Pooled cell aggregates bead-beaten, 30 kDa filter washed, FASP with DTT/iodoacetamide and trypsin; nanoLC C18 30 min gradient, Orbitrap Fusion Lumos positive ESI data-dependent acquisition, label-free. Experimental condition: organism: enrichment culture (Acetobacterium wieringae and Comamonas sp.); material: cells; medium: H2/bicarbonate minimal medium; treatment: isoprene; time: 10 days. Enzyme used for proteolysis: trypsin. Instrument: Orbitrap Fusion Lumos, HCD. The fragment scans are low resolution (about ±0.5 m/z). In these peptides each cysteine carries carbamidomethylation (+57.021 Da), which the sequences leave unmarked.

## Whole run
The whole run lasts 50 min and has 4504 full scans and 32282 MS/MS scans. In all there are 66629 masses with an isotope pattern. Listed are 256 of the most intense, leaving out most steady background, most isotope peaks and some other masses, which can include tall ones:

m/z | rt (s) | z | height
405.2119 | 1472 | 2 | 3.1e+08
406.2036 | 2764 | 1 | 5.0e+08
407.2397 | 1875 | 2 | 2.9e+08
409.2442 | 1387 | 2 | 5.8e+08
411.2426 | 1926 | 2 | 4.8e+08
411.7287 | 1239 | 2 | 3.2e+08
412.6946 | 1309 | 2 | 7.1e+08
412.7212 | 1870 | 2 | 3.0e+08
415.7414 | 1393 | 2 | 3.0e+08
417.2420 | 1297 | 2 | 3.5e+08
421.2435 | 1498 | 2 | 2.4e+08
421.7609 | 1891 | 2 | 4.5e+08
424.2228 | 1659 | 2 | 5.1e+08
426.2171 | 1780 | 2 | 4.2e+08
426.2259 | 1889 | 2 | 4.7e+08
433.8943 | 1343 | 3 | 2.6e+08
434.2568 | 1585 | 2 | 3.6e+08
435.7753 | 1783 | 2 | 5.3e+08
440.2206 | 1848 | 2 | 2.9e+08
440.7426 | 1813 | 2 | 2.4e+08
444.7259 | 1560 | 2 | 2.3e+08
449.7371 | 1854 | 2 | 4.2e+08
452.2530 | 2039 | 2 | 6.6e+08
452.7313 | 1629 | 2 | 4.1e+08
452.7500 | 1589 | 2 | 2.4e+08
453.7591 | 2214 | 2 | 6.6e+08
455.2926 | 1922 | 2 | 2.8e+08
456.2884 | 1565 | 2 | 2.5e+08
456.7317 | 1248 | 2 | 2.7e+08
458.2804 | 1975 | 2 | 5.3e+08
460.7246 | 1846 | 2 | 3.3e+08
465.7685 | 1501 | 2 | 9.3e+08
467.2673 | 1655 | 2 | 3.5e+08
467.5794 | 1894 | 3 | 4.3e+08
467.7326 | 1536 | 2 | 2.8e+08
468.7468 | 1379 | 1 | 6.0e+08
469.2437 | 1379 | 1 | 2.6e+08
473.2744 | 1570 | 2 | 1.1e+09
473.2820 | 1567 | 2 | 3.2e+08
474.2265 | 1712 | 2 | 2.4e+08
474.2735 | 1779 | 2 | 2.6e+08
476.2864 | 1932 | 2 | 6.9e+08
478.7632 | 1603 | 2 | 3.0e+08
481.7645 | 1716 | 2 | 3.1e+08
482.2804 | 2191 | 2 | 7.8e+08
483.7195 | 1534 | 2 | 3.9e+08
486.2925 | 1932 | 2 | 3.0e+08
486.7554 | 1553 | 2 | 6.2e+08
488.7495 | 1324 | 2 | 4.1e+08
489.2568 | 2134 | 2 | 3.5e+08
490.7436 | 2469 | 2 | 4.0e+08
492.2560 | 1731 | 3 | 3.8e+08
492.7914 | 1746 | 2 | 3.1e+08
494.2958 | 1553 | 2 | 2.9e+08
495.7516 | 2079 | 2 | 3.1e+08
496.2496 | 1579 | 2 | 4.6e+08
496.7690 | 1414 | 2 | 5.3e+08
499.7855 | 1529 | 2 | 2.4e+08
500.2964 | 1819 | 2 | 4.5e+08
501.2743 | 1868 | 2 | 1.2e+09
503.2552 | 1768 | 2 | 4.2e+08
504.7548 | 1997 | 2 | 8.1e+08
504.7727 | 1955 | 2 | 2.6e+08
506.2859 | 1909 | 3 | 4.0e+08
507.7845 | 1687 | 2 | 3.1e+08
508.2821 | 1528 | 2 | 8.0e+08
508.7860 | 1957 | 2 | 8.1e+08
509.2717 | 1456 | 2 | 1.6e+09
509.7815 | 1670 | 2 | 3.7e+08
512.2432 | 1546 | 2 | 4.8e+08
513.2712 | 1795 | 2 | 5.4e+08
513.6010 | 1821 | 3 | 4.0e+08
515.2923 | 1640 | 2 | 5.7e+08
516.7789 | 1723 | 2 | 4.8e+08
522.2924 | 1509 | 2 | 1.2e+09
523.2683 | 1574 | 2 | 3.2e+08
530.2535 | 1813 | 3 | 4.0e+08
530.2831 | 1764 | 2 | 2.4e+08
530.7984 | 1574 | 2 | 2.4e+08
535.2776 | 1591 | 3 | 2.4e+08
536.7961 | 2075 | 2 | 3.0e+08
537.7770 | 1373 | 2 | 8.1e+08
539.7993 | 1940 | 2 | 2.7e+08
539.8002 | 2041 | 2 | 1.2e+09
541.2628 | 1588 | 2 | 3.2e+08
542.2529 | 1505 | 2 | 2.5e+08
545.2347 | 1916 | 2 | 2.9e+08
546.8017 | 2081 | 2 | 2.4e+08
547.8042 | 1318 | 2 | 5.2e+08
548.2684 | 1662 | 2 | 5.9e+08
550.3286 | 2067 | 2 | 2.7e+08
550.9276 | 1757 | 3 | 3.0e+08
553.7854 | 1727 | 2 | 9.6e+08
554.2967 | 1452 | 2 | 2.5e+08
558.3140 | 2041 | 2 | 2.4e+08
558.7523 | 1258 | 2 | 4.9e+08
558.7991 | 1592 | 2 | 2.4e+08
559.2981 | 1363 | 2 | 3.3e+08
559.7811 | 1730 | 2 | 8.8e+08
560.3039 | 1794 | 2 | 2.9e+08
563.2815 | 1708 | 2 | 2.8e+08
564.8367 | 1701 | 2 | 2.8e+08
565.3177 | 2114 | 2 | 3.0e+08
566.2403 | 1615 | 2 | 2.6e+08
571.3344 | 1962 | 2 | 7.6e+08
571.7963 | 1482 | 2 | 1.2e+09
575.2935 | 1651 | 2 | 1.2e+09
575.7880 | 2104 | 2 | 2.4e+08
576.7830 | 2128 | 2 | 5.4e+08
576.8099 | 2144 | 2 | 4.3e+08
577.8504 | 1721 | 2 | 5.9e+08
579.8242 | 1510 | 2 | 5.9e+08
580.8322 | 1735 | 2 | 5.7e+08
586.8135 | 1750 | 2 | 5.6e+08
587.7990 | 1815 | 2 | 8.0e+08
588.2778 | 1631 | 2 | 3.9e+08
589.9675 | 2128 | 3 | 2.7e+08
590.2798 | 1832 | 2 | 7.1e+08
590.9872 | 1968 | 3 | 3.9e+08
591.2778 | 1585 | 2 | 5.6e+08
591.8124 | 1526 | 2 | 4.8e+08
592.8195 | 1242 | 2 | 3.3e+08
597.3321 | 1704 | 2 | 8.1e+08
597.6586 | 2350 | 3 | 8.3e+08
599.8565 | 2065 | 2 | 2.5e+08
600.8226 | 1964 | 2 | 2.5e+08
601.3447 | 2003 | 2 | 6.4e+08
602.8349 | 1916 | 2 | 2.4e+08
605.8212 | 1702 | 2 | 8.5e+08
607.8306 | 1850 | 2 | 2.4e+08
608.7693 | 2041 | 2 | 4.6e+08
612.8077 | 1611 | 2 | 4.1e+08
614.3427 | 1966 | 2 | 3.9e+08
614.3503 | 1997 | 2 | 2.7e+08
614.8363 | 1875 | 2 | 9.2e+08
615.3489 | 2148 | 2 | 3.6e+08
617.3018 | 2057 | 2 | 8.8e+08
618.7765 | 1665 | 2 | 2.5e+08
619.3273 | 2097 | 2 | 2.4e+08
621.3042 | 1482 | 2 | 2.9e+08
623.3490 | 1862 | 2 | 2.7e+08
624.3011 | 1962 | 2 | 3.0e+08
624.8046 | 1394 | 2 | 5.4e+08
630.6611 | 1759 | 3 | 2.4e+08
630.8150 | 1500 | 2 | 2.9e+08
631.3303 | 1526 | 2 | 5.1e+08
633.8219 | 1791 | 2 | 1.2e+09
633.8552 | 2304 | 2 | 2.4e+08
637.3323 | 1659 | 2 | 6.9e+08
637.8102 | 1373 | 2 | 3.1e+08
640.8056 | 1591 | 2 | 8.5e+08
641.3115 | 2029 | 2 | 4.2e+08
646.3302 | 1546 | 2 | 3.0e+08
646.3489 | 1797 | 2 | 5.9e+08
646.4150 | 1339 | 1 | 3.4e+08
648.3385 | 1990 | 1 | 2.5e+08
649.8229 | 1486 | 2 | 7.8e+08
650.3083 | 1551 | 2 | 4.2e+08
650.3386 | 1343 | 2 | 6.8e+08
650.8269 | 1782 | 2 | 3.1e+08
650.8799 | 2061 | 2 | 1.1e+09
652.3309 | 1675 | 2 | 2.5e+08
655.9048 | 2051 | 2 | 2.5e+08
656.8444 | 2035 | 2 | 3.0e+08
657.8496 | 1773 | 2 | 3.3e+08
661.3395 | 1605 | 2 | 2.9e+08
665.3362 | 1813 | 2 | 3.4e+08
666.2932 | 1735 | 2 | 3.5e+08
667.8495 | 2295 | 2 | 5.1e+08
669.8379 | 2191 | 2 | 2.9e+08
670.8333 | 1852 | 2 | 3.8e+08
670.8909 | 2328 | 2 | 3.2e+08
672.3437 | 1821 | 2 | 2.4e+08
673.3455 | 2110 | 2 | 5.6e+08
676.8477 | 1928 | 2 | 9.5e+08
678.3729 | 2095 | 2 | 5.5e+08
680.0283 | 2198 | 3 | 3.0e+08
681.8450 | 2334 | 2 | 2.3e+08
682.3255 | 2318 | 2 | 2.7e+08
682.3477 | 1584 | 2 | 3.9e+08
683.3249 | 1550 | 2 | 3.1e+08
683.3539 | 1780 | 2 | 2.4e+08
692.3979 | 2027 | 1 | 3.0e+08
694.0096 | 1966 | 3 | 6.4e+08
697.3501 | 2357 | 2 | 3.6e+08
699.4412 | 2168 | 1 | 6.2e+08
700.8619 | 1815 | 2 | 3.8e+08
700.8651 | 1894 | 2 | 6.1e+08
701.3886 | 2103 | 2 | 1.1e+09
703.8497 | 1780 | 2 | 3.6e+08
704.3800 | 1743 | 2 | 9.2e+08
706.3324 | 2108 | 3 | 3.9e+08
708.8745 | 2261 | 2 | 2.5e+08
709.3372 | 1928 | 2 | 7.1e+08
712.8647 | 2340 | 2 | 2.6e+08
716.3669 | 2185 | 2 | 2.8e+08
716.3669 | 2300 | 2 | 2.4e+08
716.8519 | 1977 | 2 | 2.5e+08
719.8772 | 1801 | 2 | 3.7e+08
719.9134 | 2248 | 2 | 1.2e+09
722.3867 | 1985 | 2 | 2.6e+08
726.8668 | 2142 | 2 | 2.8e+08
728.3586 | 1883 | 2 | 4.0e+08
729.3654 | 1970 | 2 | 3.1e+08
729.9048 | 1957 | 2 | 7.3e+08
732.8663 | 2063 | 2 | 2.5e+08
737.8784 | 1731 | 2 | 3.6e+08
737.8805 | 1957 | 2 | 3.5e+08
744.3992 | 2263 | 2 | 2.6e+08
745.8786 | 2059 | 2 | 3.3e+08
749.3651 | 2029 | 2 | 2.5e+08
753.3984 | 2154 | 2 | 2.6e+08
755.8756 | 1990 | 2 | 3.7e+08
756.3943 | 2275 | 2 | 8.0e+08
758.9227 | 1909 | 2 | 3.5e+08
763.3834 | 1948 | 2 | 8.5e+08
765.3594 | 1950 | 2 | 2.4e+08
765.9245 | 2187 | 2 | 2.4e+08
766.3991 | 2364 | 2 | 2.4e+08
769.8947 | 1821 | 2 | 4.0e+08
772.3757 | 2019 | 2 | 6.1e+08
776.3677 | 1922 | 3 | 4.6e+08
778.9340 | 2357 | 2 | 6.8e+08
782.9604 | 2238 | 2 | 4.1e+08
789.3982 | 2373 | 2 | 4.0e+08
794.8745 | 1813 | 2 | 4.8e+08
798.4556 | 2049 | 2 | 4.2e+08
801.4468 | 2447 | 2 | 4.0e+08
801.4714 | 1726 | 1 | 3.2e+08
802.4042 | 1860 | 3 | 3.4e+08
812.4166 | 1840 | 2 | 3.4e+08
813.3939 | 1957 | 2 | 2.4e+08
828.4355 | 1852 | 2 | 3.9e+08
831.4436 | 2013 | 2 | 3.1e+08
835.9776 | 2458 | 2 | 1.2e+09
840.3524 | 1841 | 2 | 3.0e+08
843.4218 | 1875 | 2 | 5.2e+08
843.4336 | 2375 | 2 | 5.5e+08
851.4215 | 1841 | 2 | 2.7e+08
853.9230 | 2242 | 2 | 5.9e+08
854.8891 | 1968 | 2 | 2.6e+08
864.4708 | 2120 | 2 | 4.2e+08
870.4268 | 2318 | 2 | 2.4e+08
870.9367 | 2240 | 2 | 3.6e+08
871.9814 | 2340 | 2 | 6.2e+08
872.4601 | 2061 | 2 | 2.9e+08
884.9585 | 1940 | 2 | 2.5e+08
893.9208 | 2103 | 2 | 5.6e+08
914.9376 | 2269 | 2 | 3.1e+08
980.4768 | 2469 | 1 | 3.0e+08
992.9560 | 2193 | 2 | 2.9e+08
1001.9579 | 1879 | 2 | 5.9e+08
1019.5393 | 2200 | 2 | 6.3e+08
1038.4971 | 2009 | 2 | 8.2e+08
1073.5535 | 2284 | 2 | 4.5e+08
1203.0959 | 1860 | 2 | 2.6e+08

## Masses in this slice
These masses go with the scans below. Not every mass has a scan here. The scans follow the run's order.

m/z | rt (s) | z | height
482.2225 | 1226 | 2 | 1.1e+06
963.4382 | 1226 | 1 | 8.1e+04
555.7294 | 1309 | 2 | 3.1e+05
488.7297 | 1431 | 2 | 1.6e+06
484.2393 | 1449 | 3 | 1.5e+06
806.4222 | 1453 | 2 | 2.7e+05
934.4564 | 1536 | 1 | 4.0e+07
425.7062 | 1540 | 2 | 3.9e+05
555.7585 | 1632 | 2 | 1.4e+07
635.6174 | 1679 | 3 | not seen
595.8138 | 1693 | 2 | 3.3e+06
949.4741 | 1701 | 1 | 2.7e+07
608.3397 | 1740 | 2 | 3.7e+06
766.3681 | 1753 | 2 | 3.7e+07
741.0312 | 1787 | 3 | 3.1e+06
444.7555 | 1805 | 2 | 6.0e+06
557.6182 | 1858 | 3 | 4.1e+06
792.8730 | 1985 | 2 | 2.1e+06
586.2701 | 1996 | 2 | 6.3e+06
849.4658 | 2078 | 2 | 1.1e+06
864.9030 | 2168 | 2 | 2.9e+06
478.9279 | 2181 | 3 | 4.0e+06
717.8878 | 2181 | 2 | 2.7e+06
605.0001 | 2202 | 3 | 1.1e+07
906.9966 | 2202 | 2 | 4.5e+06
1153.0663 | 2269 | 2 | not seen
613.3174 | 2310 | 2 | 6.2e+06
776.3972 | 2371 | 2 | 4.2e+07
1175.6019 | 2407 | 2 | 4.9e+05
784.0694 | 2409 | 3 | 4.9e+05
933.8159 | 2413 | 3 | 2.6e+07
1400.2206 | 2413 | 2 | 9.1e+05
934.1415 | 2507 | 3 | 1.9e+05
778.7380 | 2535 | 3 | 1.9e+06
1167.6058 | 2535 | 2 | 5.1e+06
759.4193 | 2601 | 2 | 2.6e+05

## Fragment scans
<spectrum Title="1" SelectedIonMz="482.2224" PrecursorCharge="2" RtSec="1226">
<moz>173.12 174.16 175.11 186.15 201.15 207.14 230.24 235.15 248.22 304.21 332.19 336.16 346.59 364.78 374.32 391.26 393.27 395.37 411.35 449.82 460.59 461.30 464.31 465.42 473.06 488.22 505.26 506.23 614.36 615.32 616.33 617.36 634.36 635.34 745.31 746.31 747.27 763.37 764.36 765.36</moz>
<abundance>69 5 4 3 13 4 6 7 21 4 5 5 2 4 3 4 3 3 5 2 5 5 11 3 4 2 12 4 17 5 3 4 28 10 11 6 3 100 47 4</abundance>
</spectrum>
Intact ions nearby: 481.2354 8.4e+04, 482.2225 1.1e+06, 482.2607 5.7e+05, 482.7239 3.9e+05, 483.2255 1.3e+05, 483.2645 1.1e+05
Peaks accounted for:
175.11,y1 +R
304.21,y2 +E
391.26,y3 +S
505.26,y4 +N
634.36,y5 +E
763.37,y6 +E
201.15,b2 +SI
488.22,y4-NH3
617.36,y5-NH3
745.31,y6-H2O
173.12,a2
506.23,y4 13C
635.34,y5 13C
764.36,y6 13C
Candidates, best first:
1. SIEENSER: 99%

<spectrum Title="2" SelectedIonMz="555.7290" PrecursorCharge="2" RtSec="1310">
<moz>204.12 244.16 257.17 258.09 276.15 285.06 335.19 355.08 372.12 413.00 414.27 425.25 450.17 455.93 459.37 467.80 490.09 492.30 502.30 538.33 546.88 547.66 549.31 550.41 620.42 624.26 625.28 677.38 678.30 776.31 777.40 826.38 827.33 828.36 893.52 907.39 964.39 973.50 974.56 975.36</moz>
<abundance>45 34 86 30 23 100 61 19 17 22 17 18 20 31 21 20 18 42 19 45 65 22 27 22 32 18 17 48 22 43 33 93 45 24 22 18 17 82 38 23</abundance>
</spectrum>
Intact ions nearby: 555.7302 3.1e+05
Peaks accounted for:
204.12,y2 +GK
335.19,y3 +M
450.17,y4 +D
624.26,y6 +SS
826.38,y8 +SD
973.50,y9 +F
285.06,b2 +HF
372.12,b3 +S
776.31,b7
907.39,b8 +M
964.39,b9 +G
257.17,a2
546.88,prec-H2O^2
827.33,y8 13C
974.56,y9 13C
Candidates, best first:
1. HFSDSSDMGK: 99%

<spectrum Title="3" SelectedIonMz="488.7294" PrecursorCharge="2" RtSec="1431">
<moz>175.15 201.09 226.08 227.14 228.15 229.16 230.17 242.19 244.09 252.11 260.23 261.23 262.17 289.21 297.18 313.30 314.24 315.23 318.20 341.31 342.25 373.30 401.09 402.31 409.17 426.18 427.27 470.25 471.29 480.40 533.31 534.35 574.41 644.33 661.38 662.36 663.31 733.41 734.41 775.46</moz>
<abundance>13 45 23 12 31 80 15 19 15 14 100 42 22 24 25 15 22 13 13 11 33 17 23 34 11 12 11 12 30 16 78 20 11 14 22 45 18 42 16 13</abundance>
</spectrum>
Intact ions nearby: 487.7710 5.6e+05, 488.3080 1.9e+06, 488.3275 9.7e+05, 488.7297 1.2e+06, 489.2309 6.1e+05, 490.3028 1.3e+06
Peaks accounted for:
175.15,y1 +R
289.21,y2 +N
402.31,y3 +I
533.31,y4 +M
662.36,y5 +E
733.41,y6 +A
244.09,b2 +EN
644.33,y5-H2O
226.08,b2-H2O
297.18,b3-H2O
426.18,b4-H2O
534.35,y4 13C
663.31,y5 13C
734.41,y6 13C
Candidates, best first:
1. ENAEMINR: 98%

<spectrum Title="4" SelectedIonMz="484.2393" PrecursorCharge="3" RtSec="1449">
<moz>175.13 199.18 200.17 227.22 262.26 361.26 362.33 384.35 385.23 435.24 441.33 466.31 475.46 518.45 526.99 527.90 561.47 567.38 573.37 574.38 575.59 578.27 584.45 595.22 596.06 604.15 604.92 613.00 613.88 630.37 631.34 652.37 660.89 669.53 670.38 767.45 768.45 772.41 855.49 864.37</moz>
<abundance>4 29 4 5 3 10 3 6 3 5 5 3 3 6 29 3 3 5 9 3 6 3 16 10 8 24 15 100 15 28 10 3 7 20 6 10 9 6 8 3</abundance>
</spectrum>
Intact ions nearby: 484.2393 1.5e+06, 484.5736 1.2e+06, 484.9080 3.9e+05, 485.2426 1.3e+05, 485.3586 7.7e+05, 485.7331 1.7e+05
Peaks accounted for:
175.13,y1 +R
262.26,y2 +S
361.26,y3 +V
573.37,y5 +PD
630.37,y6 +G
767.45,y7 +H
441.33,y8^2 +N
526.99,y10^2 +GN
584.45,y11^2 +N[+0.9840]
613.00,y12^2 +G
669.53,y13^2 +I
227.22,b2 +II
595.22,b12^2
199.18,a2
362.33,y3 13C
574.38,y5 13C
631.34,y6 13C
Candidates, best first:
1. IIGN[+0.9840]GNNHGPDVSR: 80%
2. IIGNGN[+0.9840]NHGPDVSR: 10%

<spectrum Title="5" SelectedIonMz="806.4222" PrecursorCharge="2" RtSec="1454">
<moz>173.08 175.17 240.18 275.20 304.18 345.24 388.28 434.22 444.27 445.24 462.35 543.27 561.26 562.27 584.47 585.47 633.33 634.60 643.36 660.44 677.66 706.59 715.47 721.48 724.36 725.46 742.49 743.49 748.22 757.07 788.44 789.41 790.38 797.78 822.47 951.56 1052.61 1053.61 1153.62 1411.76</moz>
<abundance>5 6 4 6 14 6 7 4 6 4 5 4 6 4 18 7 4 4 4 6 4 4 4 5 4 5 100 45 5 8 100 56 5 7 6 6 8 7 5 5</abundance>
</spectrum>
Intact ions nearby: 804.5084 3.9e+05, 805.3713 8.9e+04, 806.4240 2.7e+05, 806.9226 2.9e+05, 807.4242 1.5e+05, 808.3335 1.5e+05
Peaks accounted for:
275.20,y3 +GAK
388.28,y4 +I
584.47,y6 +PV
721.48,y7 +H
822.47,y8 +T
951.56,y9 +E
1052.61,y10 +T
1153.62,y11 +T
634.60,y12^2 +N
1411.76,y14 +GS
706.59,y14^2
757.07,y15^2 +T
345.24,b4
790.38,b8
240.18,b3-H2O
543.27,b6-NH3
643.36,b7-H2O
173.08,a2
633.33,a7
585.47,y6 13C
Candidates, best first:
1. VTGSNTTETHPVIGAK: 99%

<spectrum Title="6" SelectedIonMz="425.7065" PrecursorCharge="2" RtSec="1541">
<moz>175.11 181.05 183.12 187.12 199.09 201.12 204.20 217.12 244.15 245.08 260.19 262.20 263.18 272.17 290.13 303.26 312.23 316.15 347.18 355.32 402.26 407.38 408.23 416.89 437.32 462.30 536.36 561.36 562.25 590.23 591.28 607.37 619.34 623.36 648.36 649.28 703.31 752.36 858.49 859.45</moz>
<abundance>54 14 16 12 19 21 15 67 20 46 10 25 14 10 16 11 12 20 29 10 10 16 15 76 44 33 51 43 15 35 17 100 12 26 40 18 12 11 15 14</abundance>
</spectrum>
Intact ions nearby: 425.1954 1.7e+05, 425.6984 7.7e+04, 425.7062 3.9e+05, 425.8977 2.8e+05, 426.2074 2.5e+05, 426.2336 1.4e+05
Peaks accounted for: -
Candidates, best first: unidentified

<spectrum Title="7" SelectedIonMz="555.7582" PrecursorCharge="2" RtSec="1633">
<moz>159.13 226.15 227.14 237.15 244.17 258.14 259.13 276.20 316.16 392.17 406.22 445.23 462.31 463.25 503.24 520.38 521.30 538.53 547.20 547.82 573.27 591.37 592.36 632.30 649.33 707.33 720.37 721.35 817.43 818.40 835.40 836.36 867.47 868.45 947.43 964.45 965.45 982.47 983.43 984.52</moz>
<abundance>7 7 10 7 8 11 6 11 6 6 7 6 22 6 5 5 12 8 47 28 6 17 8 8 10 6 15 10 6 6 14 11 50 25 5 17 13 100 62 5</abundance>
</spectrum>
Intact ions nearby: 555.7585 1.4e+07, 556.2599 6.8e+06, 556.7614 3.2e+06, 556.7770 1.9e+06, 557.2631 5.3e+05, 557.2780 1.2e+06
Peaks accounted for:
276.20,y2 +EK
462.31,y3 +W
591.37,y4 +E
720.37,y5 +E
867.47,y6 +F
982.47,y7 +D
244.17,b2 +KD
520.38,b4 +FE
649.33,b5 +E
835.40,b6 +W
964.45,b7 +E
258.14,y2-H2O
445.23,y3-NH3
573.27,y4-H2O
226.15,b2-H2O
227.14,b2-NH3
503.24,b4-NH3
632.30,b5-NH3
817.43,b6-H2O
818.40,b6-NH3
947.43,b7-NH3
547.20,prec-H2O^2
159.13,Imm-W
463.25,y3 13C
592.36,y4 13C
868.45,y6 13C
983.43,y7 13C
Candidates, best first:
1. KDFEEWEK: 99%

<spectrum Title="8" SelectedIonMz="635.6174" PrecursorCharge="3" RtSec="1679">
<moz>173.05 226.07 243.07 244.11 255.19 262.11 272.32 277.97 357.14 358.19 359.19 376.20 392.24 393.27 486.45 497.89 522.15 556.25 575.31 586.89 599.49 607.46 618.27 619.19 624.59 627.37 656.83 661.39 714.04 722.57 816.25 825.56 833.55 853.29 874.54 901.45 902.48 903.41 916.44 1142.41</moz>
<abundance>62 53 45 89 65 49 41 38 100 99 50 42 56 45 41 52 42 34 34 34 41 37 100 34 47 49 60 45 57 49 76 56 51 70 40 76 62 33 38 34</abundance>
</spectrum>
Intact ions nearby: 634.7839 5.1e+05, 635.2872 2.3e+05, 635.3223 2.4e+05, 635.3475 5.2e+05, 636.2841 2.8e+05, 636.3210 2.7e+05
Peaks accounted for:
244.11,y2 +PK
599.49,y10^2
656.83,y11^2 +D
722.57,y12^2 +M
853.29,y14^2 +FN
226.07,y2-H2O
173.05,a2
Candidates, best first:
1. AEFNMDAMDYHAHKPK: 98%

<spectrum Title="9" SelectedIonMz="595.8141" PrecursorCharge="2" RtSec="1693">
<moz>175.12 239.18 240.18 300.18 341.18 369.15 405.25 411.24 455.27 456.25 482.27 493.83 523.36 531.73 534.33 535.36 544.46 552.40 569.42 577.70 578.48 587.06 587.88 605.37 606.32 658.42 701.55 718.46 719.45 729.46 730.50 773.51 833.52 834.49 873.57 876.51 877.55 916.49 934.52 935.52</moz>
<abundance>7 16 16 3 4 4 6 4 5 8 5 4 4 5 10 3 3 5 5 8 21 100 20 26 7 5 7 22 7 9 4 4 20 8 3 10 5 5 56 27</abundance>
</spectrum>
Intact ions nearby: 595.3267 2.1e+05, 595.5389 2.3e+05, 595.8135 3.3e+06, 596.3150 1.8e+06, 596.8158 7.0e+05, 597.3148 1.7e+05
Peaks accounted for:
175.12,y1 +R
405.25,y3 +MV
534.33,y4 +E
605.37,y5 +A
718.46,y6 +L
833.52,y7 +D
934.52,y8 +T
916.49,y8-H2O
239.18,b2-H2O
341.18,b3-NH3
455.27,b4-H2O
456.25,b4-NH3
569.42,b5-NH3
587.06,prec-H2O^2
535.36,y4 13C
606.32,y5 13C
719.45,y6 13C
834.49,y7 13C
935.52,y8 13C
Candidates, best first:
1. QKTDLAEMVR: 99%

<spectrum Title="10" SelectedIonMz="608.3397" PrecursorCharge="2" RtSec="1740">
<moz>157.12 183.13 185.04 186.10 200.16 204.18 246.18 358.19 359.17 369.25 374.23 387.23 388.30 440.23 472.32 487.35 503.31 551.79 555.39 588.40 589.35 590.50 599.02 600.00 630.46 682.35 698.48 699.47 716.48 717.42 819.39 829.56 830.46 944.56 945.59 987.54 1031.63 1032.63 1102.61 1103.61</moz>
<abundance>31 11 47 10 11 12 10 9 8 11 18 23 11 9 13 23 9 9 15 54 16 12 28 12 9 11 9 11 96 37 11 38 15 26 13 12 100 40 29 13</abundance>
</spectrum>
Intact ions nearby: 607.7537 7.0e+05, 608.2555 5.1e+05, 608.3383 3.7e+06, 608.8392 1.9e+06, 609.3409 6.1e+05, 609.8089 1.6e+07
Peaks accounted for:
246.18,y2 +AR
374.23,y3 +Q
487.35,y4 +L
588.40,y5 +T
716.48,y6 +Q
829.56,y7 +I
944.56,y8 +D
1031.63,y9 +S
1102.61,y10 +A
551.79,y10^2
185.04,b2 +LA
387.23,b4 +SD
698.48,y6-H2O
699.47,y6-NH3
369.25,b4-H2O
472.32,a5
157.12,a2 or y1-H2O
589.35,y5 13C
717.42,y6 13C
830.46,y7 13C
945.59,y8 13C
1032.63,y9 13C
1103.61,y10 13C
Candidates, best first:
1. LASDIQTLQAR: 99%

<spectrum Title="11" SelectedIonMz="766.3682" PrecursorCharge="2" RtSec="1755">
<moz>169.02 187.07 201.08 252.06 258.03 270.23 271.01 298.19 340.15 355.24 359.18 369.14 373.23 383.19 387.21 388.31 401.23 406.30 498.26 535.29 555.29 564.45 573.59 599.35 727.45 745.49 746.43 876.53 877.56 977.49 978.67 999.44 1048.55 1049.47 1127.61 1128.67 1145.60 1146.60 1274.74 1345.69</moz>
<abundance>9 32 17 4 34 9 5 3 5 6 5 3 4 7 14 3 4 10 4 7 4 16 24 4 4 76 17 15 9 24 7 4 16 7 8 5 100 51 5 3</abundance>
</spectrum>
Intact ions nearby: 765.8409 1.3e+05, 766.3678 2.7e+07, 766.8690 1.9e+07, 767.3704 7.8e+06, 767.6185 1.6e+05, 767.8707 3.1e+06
Peaks accounted for:
406.30,y4
535.29,y5 +E
745.49,y7 +PI
373.23,y7^2
876.53,y8 +M
977.49,y9 +T
1048.55,y10 +A
1145.60,y11 +P
573.59,y11^2
1274.74,y12 +E
1345.69,y13 +A
187.07,b2 +GE
258.03,b3 +A
387.21,b4 +E
555.29,b6 +PA
727.45,y7-H2O
1127.61,y11-H2O
564.45,y11-H2O^2
169.02,b2-H2O
369.14,b4-H2O
359.18,a4
746.43,y7 13C
877.56,y8 13C
978.67,y9 13C
1049.47,y10 13C
1146.60,y11 13C
Candidates, best first:
1. GEAEPATMPIESATK: 99%

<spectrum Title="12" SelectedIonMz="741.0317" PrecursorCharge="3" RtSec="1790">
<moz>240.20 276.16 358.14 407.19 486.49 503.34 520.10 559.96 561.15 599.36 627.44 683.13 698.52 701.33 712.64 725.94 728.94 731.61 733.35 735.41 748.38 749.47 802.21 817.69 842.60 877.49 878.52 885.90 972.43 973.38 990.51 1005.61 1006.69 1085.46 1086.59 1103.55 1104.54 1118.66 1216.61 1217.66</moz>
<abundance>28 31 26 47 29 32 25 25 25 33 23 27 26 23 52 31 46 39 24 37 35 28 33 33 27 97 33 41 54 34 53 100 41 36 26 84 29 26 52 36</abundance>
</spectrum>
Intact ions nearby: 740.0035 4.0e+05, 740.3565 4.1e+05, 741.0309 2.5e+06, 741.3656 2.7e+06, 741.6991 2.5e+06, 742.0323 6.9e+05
Peaks accounted for:
276.16,y2 +EK
407.19,y3 +M
748.38,y6 +EVI
877.49,y7 +E
1005.61,y8 +K
1118.66,y9 +I
559.96,y9^2
885.90,y15^2
683.13,y17^3 +YN
990.51,b9
1103.55,b10 +I
1216.61,b11 +I
802.21,b14^2 +KEE
842.60,b15-H2O^2
503.34,y8^2 or y4-NH3
735.41,prec-H2O^3
878.52,y7 13C
1006.69,y8 13C
1104.54,b10 13C
1217.66,b11 13C
Candidates, best first:
1. SSYNHNEGTIIKEEVIMEK: 99%

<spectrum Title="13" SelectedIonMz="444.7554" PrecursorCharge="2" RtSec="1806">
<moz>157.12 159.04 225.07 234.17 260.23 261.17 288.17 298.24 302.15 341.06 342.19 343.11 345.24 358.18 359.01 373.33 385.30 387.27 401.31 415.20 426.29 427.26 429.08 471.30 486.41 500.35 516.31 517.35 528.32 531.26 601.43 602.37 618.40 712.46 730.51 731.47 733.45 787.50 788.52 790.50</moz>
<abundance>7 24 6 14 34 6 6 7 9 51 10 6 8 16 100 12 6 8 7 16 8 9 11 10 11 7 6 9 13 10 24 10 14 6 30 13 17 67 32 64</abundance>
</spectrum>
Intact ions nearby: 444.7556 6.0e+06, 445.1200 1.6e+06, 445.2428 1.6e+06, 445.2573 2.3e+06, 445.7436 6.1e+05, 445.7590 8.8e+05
Peaks accounted for:
260.23,y2 +IK
373.33,y3 +I
486.41,y4 +L
601.43,y5 +D
730.51,y6 +E
787.50,y7 +G
159.04,b2 +TG
288.17,b3 +E
516.31,b5 +DL
712.46,y6-H2O
602.37,y5 13C
731.47,y6 13C
788.52,y7 13C
Candidates, best first:
1. TGEDLIIK: 99%

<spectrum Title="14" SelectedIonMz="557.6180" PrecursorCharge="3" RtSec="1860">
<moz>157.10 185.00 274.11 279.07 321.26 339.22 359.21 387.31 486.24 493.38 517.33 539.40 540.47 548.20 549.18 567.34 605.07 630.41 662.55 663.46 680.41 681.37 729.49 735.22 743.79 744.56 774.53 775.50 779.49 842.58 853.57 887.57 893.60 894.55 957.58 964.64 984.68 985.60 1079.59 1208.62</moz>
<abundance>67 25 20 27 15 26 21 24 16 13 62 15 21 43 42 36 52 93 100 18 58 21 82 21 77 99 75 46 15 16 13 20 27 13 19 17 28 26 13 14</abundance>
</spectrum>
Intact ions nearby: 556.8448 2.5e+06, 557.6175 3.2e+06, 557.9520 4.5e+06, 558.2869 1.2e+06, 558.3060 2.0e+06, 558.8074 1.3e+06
Peaks accounted for:
567.34,y4
680.41,y5 +L
779.49,y6 +V
893.60,y7 +N
964.64,y8 +A
1079.59,y9 +D
540.47,y9^2
1208.62,y10 +E
605.07,y10^2
662.55,y11^2 +D
743.79,y12^2 +Y
185.00,b2 +AL
157.10,a2
681.37,y5 13C
894.55,y7 13C
Candidates, best first:
1. ALYDEDANVLTYRK: 99%

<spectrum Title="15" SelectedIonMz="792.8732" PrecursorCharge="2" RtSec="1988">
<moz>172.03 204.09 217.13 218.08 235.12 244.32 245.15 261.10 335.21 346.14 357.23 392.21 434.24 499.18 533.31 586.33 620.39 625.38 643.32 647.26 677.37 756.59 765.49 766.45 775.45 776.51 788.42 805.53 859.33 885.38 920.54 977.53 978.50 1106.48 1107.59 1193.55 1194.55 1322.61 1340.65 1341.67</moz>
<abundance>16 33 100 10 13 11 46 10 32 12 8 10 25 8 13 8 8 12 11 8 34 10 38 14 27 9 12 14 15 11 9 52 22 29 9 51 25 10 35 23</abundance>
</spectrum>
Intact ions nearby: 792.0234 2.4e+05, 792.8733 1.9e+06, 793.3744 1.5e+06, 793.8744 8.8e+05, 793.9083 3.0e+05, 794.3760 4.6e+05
Peaks accounted for:
204.09,y2 +GK
335.21,y3 +M
434.24,y4 +V
533.31,y5 +V
620.39,y6 +S
677.37,y7 +G
805.53,y8 +Q
920.54,y9 +D
977.53,y10 +G
1106.48,y11 +E
1193.55,y12 +S
1340.65,y13 +F
245.15,b2 +MI
392.21,b3 +F
788.42,y8-NH3
1322.61,y13-H2O
647.26,b6-H2O
217.13,a2
978.50,y10 13C
1107.59,y11 13C
1194.55,y12 13C
1341.67,y13 13C
Candidates, best first:
1. MIFSEGDQGSVVMGK: 99%

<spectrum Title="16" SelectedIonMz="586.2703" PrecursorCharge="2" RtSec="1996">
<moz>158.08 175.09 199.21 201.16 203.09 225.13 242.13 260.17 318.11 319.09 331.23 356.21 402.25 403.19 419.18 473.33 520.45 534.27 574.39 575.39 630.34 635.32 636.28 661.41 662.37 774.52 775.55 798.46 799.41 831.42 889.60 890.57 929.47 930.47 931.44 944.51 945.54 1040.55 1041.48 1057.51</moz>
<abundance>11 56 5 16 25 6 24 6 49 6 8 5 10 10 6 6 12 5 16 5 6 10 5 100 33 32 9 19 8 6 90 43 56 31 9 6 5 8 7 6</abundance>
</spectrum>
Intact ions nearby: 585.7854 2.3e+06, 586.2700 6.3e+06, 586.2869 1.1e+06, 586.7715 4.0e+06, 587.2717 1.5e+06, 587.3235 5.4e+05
Peaks accounted for:
175.09,y1 +R
242.13,b3 +ALG
158.08,y1-NH3
225.13,b3-NH3
798.46,b8 or y7-H2O
Candidates, best first:
1. ALGNDPDDAQR: 45%
2. none of these: 55%

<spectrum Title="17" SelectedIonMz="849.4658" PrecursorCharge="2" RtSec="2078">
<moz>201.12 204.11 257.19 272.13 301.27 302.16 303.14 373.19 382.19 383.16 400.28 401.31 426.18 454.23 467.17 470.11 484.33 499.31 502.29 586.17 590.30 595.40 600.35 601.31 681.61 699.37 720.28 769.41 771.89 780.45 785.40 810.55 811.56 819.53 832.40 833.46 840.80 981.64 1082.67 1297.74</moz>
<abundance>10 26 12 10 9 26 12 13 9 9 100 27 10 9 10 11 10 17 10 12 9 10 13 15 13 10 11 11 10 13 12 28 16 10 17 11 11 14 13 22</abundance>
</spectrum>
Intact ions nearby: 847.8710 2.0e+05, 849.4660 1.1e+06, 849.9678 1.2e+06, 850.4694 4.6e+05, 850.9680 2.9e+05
Peaks accounted for:
204.11,y2 +GK
400.28,y4 +PV
499.31,y5 +V
600.35,y6 +T
810.55,y8 +PI
981.64,y10 +GN
1082.67,y11 +T
1297.74,y13 +TN
302.16,b3 +GLM
502.29,b5 +VT
382.19,y4-H2O
484.33,b5-H2O
699.37,b7-H2O
373.19,a4
383.16,b4-H2O or y4-NH3
840.80,prec-H2O^2
811.56,y8 13C
Candidates, best first:
1. GLMVTNTGNPITVPVGK: 99%

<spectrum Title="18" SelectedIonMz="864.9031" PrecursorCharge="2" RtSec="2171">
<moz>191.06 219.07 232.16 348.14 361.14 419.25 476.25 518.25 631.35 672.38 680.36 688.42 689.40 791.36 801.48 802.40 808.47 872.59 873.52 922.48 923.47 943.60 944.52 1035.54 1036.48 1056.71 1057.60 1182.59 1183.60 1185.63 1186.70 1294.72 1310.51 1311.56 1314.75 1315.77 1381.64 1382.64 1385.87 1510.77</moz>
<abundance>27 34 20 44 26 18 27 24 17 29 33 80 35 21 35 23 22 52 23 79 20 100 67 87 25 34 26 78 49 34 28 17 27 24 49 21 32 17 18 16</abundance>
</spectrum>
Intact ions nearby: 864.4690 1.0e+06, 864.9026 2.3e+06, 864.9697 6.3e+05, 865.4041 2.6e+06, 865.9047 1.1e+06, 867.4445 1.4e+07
Peaks accounted for:
232.16,y2 +GR
361.14,y3 +E
476.25,y4 +D
680.36,y6 +GF
808.47,y7 +Q
922.48,y8 +N
1035.54,y9 +L
518.25,y9^2
1182.59,y10 +F
1310.51,y11 +Q
1381.64,y12 +A
1510.77,y13 +E
219.07,b2 +AF
348.14,b3 +E
419.25,b4 +A
791.36,y7-NH3
191.06,a2
923.47,y8 13C
1036.48,y9 13C
1183.60,y10 13C
1311.56,y11 13C
1382.64,y12 13C
Candidates, best first:
1. AFEAQFLNQGFDEGR: 99%

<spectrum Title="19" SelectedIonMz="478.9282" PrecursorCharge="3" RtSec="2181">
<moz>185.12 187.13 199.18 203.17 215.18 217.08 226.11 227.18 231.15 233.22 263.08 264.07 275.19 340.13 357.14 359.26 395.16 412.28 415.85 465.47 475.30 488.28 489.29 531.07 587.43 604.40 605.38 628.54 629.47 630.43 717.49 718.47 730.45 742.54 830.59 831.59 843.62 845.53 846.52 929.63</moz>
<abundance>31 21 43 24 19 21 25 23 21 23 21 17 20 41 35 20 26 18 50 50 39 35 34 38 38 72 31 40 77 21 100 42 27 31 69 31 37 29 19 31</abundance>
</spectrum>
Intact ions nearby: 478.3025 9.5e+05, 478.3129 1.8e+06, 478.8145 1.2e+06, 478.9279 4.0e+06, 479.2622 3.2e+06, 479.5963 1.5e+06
Peaks accounted for:
275.19,y2 +KK
475.30,y4 +TV
604.40,y5 +E
717.49,y6 +L
359.26,y6^2
830.59,y7 +L
415.85,y7^2
929.63,y8 +V
465.47,y8^2
531.07,y9^2 +M
226.11,b2-H2O
357.14,b3-H2O
718.47,y6 13C
831.59,y7 13C
Candidates, best first:
1. ENMMVLLETVKK: 99%

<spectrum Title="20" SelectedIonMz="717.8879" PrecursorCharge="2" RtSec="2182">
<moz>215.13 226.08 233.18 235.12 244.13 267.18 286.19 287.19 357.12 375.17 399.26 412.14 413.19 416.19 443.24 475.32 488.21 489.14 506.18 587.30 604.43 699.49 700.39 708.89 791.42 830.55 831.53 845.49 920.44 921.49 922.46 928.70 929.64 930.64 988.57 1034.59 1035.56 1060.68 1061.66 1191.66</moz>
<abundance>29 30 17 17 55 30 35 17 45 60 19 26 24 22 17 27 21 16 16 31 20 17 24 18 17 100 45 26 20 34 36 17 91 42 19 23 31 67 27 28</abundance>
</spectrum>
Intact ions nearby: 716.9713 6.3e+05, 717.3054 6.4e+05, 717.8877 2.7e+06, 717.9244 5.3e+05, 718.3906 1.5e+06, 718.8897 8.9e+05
Same neutral mass as scan 19, at another charge and at about the same time. Recurring here: scan 19's y4, y5, y7 and y8.
Peaks accounted for:
475.32,y4
604.43,y5 +E
830.55,y7 +LL
929.64,y8 +V
1060.68,y9 +M
1191.66,y10 +M
244.13,b2 +EN
375.17,b3 +M
506.18,b4 +M
699.49,y6-H2O
226.08,b2-H2O
357.12,b3-H2O
488.21,b4-H2O
587.30,b5-H2O
700.39,b6-H2O
708.89,prec-H2O^2
930.64,y8 13C
1061.66,y9 13C
Candidates, best first:
1. ENMMVLLETVKK: 99%

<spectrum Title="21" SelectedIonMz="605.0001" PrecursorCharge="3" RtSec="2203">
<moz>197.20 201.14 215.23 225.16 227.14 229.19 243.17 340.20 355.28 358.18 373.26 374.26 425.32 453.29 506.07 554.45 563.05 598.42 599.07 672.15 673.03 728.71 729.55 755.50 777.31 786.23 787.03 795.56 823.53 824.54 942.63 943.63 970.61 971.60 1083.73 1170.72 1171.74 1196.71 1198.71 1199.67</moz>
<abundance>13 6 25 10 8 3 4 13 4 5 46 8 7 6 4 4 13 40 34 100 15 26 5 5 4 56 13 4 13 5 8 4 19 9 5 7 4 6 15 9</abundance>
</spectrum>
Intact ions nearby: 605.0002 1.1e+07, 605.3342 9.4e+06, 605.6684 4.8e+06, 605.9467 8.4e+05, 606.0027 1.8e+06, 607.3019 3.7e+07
Peaks accounted for:
373.26,y3 +PEK
755.50,y7
506.07,y9^2 +VR
563.05,y10^2 +N
598.42,y11^2 +A
672.15,y12^2 +F
728.71,y13^2 +L
786.23,y14^2 +D
243.17,b2 +EL
358.18,b3 +D
355.28,y3-H2O
225.16,b2-H2O
340.20,b3-H2O
453.29,b4-H2O
215.23,a2
374.26,y3 13C
Candidates, best first:
1. ELDLFANVRPVSVPEK: 99%

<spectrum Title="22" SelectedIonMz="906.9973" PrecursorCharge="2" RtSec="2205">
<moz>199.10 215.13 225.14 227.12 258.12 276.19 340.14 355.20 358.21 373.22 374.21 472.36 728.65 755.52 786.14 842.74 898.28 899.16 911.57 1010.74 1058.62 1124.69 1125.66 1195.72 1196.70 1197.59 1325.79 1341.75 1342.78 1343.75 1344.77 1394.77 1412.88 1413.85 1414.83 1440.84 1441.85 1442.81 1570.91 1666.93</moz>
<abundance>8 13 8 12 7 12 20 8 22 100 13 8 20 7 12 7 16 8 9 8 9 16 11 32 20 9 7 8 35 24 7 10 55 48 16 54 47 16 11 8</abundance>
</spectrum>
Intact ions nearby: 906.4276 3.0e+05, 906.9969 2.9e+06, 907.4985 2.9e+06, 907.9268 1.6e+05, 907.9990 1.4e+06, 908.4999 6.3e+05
The same neutral mass as scan 21, in a different charge state and at about the same time. Shared peaks include that scan's b3, y3, y7, y13^2 and y14^2.
Peaks accounted for:
276.19,y2 +EK
373.22,y3 +P
472.36,y4 +V
755.52,y7 +PVS
911.57,y8 +R
1010.74,y9 +V
1124.69,y10 +N
1195.72,y11 +A
1342.78,y12 +F
728.65,y13^2 +L
1570.91,y14 +D
786.14,y14^2
842.74,y15^2 +L
358.21,b3 +ELD
1058.62,b9
1341.75,b12 +PVS
1440.84,b13 +V
1666.93,b15 +PE
258.12,y2-H2O
355.20,y3-H2O
1325.79,y12-NH3
225.14,b2-H2O
340.14,b3-H2O
215.13,a2
1412.88,a13
898.28,prec-H2O^2
374.21,y3 13C
1125.66,y10 13C
1196.70,y11 13C
1343.75,y12 13C
1441.85,b13 13C
Candidates, best first:
1. ELDLFANVRPVSVPEK: 99%

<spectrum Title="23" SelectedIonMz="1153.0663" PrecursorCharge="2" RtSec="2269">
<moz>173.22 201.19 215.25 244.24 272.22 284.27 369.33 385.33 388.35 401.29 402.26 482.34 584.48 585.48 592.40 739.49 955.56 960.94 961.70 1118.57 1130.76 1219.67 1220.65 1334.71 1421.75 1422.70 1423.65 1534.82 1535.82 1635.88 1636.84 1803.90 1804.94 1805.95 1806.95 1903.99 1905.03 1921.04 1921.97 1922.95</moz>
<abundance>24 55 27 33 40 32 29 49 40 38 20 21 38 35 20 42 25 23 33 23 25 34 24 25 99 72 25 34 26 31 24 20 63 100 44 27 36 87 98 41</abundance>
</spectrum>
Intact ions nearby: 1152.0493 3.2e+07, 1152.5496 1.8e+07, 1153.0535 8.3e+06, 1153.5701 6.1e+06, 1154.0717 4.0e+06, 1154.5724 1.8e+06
Peaks accounted for:
244.24,y2 +PK
592.40,y6
739.49,y7 +F
955.56,y9 +TD
1118.57,y10 +Y
1219.67,y11 +T
1334.71,y12 +D
1421.75,y13 +S
1534.82,y14 +I
1635.88,y15 +T
1921.04,y18 +PST
960.94,y18^2
284.27,b3 +GLI
385.33,b4 +T
482.34,b5 +P
1903.99,y18-NH3
1220.65,y11 13C
1422.70,y13 13C
1535.82,y14 13C
1636.84,y15 13C
1905.03,y18-NH3 13C
1921.97,y18 13C
Candidates, best first:
1. GLITPSTTISDTYTDFGGYAPK: 99%

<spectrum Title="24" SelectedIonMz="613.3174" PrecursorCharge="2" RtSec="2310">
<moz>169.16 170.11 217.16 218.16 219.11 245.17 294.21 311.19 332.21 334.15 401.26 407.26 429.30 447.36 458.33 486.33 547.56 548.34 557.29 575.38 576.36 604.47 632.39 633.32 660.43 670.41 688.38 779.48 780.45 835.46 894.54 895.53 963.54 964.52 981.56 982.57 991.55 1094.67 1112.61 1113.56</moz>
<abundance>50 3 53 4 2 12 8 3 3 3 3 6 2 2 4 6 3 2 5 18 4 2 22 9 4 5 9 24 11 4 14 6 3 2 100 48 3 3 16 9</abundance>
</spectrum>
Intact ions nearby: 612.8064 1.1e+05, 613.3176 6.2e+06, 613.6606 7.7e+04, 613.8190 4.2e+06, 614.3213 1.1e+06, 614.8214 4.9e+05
Peaks accounted for:
294.21,y2 +FK
407.26,y3 +L
575.38,y5 +PA
632.39,y6 +G
779.48,y7 +F
894.54,y8 +D
981.56,y9 +S
1112.61,y10 +M
245.17,b2 +LM
332.21,b3 +S
447.36,b4 +D
963.54,y9-H2O
1094.67,y10-H2O
429.30,b4-H2O
217.16,a2
604.47,prec-H2O^2
780.45,y7 13C
895.53,y8 13C
982.57,y9 13C
1113.56,y10 13C
Candidates, best first:
1. LMSDFGPALFK: 99%

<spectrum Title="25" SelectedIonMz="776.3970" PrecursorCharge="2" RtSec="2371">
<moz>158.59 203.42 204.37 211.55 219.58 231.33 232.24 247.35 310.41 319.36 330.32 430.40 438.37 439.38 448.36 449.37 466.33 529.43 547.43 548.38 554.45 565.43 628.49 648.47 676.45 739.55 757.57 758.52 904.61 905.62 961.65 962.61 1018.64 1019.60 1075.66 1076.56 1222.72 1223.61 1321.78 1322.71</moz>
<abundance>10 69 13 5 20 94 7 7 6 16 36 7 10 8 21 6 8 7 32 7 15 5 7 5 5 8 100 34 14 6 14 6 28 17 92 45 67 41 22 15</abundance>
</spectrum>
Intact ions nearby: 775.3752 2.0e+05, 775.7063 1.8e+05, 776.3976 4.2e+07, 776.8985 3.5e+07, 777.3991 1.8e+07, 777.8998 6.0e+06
Peaks accounted for:
319.36,y3 +DGK
448.36,y4 +E
547.43,y5 +V
757.57,y7 +PI
904.61,y8 +F
961.65,y9 +G
1018.64,y10 +G
1075.66,y11 +G
1222.72,y12 +F
1321.78,y13 +V
231.33,b2 +MV
330.32,b3 +V
648.47,b7
430.40,y4-H2O
739.55,y7-H2O
203.42,a2
548.38,y5 13C
758.52,y7 13C
905.62,y8 13C
962.61,y9 13C
1019.60,y10 13C
1076.56,y11 13C
1223.61,y12 13C
1322.71,y13 13C
Candidates, best first:
1. MVVFGGGFPIVEDGK: 99%

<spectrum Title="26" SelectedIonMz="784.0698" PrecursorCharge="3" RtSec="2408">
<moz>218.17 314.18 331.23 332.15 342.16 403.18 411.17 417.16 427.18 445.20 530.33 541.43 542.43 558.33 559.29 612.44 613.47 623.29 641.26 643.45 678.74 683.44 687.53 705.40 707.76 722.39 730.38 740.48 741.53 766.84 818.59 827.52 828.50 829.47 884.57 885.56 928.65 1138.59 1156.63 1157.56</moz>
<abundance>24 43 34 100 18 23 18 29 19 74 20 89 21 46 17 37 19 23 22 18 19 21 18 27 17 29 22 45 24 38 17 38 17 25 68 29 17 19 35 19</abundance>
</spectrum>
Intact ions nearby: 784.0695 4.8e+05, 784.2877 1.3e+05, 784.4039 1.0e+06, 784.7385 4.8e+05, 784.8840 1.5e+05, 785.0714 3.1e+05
Peaks accounted for:
218.17,y2 +AK
331.23,y3 +I
541.43,y5 +PI
612.44,y6 +A
683.44,y7 +A
342.16,y7^2
740.48,y8 +G
827.52,y9 +S
884.57,y10 +G
1156.63,y14
766.84,y18^2
332.15,b3 +DTD
445.20,b4 +L
558.33,b5 +L
705.40,b6 +F
818.59,b7 +L
722.39,y8-H2O
1138.59,y14-H2O
643.45,y15-H2O^2
427.18,b4-H2O
530.33,a5
314.18,y3-NH3 or b3-H2O
542.43,y5 13C
559.29,b5 13C
613.47,y6 13C
741.53,y8 13C
828.50,y9 13C
885.56,y10 13C
1157.56,y14 13C
Candidates, best first:
1. DTDLLFLTAGM[+15.9949]GGGTGSGAAPIIAK: 99%

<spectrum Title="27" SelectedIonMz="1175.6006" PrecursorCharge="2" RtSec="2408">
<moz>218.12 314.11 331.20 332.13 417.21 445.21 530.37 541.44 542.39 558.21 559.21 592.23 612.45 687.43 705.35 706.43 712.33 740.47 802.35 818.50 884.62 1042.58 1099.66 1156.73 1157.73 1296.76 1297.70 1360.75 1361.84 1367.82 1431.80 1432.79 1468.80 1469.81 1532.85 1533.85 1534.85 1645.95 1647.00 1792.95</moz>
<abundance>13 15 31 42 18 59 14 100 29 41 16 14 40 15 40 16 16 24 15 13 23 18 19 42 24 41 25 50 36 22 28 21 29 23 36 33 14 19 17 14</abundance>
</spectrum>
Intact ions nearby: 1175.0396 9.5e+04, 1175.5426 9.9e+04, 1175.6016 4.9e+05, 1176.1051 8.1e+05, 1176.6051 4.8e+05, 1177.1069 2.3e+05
Same neutral mass as scan 26, in a different charge state and at about the same time. Shared peaks include scan 26's b7, y2, y3, y5, y6, y8, y10 and y14.
Peaks accounted for:
218.12,y2 +AK
331.20,y3 +I
541.44,y5 +PI
612.45,y6 +A
740.47,y8 +GA
884.62,y10 +GS
1042.58,y12 +GT
1099.66,y13 +G
1156.73,y14 +G
1360.75,y16 +GM[+15.9949]
1431.80,y17 +A
1532.85,y18 +T
1645.95,y19 +L
1792.95,y20 +F
332.13,b3 +DTD
445.21,b4 +L
558.21,b5 +L
705.35,b6 +F
818.50,b7 +L
314.11,b3-H2O
687.43,b6-H2O
417.21,a4
530.37,a5
542.39,y5 13C
559.21,b5 13C
706.43,b6 13C
1157.73,y14 13C
1361.84,y16 13C
1432.79,y17 13C
1533.85,y18 13C
1647.00,y19 13C
Candidates, best first:
1. DTDLLFLTAGM[+15.9949]GGGTGSGAAPIIAK: 99%

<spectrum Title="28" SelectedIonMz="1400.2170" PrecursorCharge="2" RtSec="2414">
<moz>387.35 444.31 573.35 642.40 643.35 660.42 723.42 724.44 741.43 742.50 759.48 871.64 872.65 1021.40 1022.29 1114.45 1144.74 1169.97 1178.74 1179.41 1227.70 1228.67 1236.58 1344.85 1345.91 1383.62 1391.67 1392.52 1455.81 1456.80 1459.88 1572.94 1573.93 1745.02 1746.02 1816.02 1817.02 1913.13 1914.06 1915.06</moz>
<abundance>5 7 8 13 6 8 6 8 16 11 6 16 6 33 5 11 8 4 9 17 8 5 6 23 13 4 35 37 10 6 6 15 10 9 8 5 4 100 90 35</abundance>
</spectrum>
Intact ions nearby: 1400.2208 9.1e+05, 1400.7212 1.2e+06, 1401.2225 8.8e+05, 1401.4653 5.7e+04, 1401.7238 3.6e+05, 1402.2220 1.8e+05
Peaks accounted for:
387.35,y3 +IVR
871.64,y7
1144.74,y10 +SAD
1344.85,y12 +SL
1459.88,y13 +D
1572.94,y14 +I
1745.02,y16 +GD
1816.02,y17 +A
1913.13,y18 +P
1021.40,y19^2 +K
1114.45,y21^2 +SV
1178.74,y22^2 +E
1236.58,y23^2 +D
444.31,b4
573.35,b5 +E
660.42,b6 +S
759.48,b7 +V
1227.70,b12
1455.81,b14 +ID
724.44,y6-H2O
642.40,b6-H2O
741.43,b7-H2O
1391.67,prec-H2O^2
872.65,y7 13C
1228.67,b12 13C
1345.91,y12 13C
1456.80,b14 13C
1573.93,y14 13C
1746.02,y16 13C
1817.02,y17 13C
1914.06,y18 13C
Candidates, best first:
1. NTLDESVKPAGDIDSLSADEIIEIVR: 99%

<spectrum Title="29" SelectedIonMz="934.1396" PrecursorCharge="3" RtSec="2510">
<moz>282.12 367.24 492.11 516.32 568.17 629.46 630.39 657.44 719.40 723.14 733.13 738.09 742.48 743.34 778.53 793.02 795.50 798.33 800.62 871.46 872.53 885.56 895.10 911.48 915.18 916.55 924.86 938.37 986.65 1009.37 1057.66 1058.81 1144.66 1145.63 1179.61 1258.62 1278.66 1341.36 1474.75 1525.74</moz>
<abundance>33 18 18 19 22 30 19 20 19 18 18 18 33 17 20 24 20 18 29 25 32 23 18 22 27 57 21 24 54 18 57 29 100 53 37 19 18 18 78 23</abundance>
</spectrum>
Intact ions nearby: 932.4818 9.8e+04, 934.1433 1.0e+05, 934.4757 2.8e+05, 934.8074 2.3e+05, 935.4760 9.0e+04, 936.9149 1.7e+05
Peaks accounted for:
516.32,y4
629.46,y5 +I
742.48,y6 +I
986.65,y8 +DE
1057.66,y9 +A
1144.66,y10 +S
872.53,b17^2
1525.74,b15-H2O
871.46,b8-NH3 or y7
1058.81,y9 13C
1145.63,y10 13C
Candidates, best first:
1. N[+0.9840]TLDESVKPAGDIDSLSADEIIEIVR: 55%
2. none of these: 45%

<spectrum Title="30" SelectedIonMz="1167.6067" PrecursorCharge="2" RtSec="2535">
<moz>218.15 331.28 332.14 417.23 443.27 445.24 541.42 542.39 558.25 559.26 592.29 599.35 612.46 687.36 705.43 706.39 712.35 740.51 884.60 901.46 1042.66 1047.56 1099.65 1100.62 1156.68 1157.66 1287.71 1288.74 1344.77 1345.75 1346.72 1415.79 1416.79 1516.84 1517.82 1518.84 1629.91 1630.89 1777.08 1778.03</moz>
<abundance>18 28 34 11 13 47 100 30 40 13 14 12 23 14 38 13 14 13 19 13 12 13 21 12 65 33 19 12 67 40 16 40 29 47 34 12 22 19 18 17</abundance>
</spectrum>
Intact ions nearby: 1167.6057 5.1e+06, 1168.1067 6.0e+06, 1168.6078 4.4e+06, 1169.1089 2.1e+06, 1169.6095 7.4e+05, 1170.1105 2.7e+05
Relative to scan 27, the neutral mass is about 15.99 Da lighter. Recurring here: that scan's y3, y5, y6, y8, y10, y12, y13 and y14. Moved by the same mass: scan 27's y16 to 1344.77, y17 to 1415.79, y18 to 1516.84, y19 to 1629.91, y20 to 1777.08.
Peaks accounted for:
218.15,y2 +AK
331.28,y3 +I
541.42,y5 +PI
612.46,y6 +A
740.51,y8 +GA
884.60,y10 +GS
1042.66,y12 +GT
1099.65,y13 +G
1156.68,y14 +G
1287.71,y15 +M
1344.77,y16 +G
1415.79,y17 +A
1516.84,y18 +T
1629.91,y19 +L
1777.08,y20 +F
332.14,b3 +DTD
445.24,b4 +L
558.25,b5 +L
705.43,b6 +F
1047.56,b10
687.36,b6-H2O
901.46,b8-H2O
417.23,a4
542.39,y5 13C
559.26,b5 13C
706.39,b6 13C
1100.62,y13 13C
1157.66,y14 13C
1288.74,y15 13C
1345.75,y16 13C
1416.79,y17 13C
1517.82,y18 13C
1630.89,y19 13C
1778.03,y20 13C
Candidates, best first:
1. DTDLLFLTAGMGGGTGSGAAPIIAK: 99%

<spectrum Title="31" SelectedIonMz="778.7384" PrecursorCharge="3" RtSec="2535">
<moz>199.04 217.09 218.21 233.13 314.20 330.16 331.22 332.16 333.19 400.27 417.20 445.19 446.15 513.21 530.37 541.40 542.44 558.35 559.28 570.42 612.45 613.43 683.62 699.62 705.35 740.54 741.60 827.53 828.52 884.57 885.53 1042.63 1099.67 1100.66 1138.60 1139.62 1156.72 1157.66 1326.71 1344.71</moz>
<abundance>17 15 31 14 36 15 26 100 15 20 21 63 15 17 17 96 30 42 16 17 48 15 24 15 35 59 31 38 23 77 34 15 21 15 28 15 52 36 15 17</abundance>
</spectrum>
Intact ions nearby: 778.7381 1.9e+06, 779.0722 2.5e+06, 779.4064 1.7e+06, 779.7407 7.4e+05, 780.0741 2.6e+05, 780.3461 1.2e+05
Same neutral mass as scan 30, in a different charge state and at about the same time. Recurring here: that scan's y5, y6, y8, y10, y12, y13, y14 and y16.
Peaks accounted for:
218.21,y2 +AK
331.22,y3 +I
541.40,y5 +PI
612.45,y6 +A
683.62,y7 +A
740.54,y8 +G
827.53,y9 +S
884.57,y10 +G
1042.63,y12 +GT
1099.67,y13 +G
1156.72,y14 +G
1344.71,y16 +GM
217.09,b2 +DT
332.16,b3 +D
445.19,b4 +L
558.35,b5 +L
705.35,b6 +F
1326.71,y16-H2O
699.62,y17-H2O^2
199.04,b2-H2O
417.20,a4
530.37,a5
314.20,b3-H2O or y3-NH3
446.15,b4 13C
542.44,y5 13C
559.28,b5 13C
613.43,y6 13C
741.60,y8 13C
828.52,y9 13C
885.53,y10 13C
1100.66,y13 13C
1157.66,y14 13C
Candidates, best first:
1. DTDLLFLTAGMGGGTGSGAAPIIAK: 99%

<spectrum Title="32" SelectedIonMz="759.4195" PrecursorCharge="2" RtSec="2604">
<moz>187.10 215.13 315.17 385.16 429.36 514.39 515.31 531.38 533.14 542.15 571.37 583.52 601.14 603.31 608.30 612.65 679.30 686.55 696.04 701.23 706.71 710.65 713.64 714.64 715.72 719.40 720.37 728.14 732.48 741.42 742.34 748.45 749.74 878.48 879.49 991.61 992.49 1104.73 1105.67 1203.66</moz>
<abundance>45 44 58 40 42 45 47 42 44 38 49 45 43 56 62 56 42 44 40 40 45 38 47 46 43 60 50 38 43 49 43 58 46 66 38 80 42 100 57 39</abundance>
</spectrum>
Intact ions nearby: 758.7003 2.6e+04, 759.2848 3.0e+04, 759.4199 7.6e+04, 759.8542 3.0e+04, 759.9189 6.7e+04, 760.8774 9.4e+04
Peaks accounted for:
603.31,y5
878.48,y7 +FQ
991.61,y8 +I
1104.73,y9 +L
1203.66,y10 +V
315.17,b3 +ENA
879.49,y7 13C
992.49,y8 13C
1105.67,y9 13C
Candidates, best first:
1. ENAVLIFQLIDSR: 90%

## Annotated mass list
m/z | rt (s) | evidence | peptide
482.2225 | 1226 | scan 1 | SIEENSER
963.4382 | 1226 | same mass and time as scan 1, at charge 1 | SIEENSER
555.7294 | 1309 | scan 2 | HFSDSSDMGK
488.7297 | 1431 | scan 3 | ENAEMINR
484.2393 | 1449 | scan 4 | IIGN[+0.9840]GNNHGPDVSR (site uncertain)
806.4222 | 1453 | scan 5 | VTGSNTTETHPVIGAK
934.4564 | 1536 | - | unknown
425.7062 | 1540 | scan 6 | unknown
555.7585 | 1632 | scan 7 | KDFEEWEK
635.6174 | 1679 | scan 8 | AEFNMDAMDYHAHKPK
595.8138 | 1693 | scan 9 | QKTDLAEMVR
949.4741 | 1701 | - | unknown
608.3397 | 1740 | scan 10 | LASDIQTLQAR
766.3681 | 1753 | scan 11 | GEAEPATMPIESATK
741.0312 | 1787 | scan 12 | SSYNHNEGTIIKEEVIMEK
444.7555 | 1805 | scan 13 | TGEDLIIK
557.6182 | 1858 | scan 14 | ALYDEDANVLTYRK
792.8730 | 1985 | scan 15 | MIFSEGDQGSVVMGK
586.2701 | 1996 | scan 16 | ALGNDPDDAQR (only a guess)
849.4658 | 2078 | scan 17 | GLMVTNTGNPITVPVGK
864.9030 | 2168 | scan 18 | AFEAQFLNQGFDEGR
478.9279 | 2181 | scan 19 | ENMMVLLETVKK
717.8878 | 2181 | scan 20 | ENMMVLLETVKK
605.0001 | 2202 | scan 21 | ELDLFANVRPVSVPEK
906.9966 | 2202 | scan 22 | ELDLFANVRPVSVPEK
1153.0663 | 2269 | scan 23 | GLITPSTTISDTYTDFGGYAPK
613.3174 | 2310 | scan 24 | LMSDFGPALFK
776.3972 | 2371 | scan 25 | MVVFGGGFPIVEDGK
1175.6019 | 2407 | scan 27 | DTDLLFLTAGM[+15.9949]GGGTGSGAAPIIAK
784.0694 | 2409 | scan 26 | DTDLLFLTAGM[+15.9949]GGGTGSGAAPIIAK
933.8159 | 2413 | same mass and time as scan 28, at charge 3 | NTLDESVKPAGDIDSLSADEIIEIVR
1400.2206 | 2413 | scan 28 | NTLDESVKPAGDIDSLSADEIIEIVR
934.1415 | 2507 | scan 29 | N[+0.9840]TLDESVKPAGDIDSLSADEIIEIVR (uncertain)
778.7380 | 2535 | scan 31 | DTDLLFLTAGMGGGTGSGAAPIIAK
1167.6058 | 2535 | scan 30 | DTDLLFLTAGMGGGTGSGAAPIIAK
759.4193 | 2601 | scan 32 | ENAVLIFQLIDSR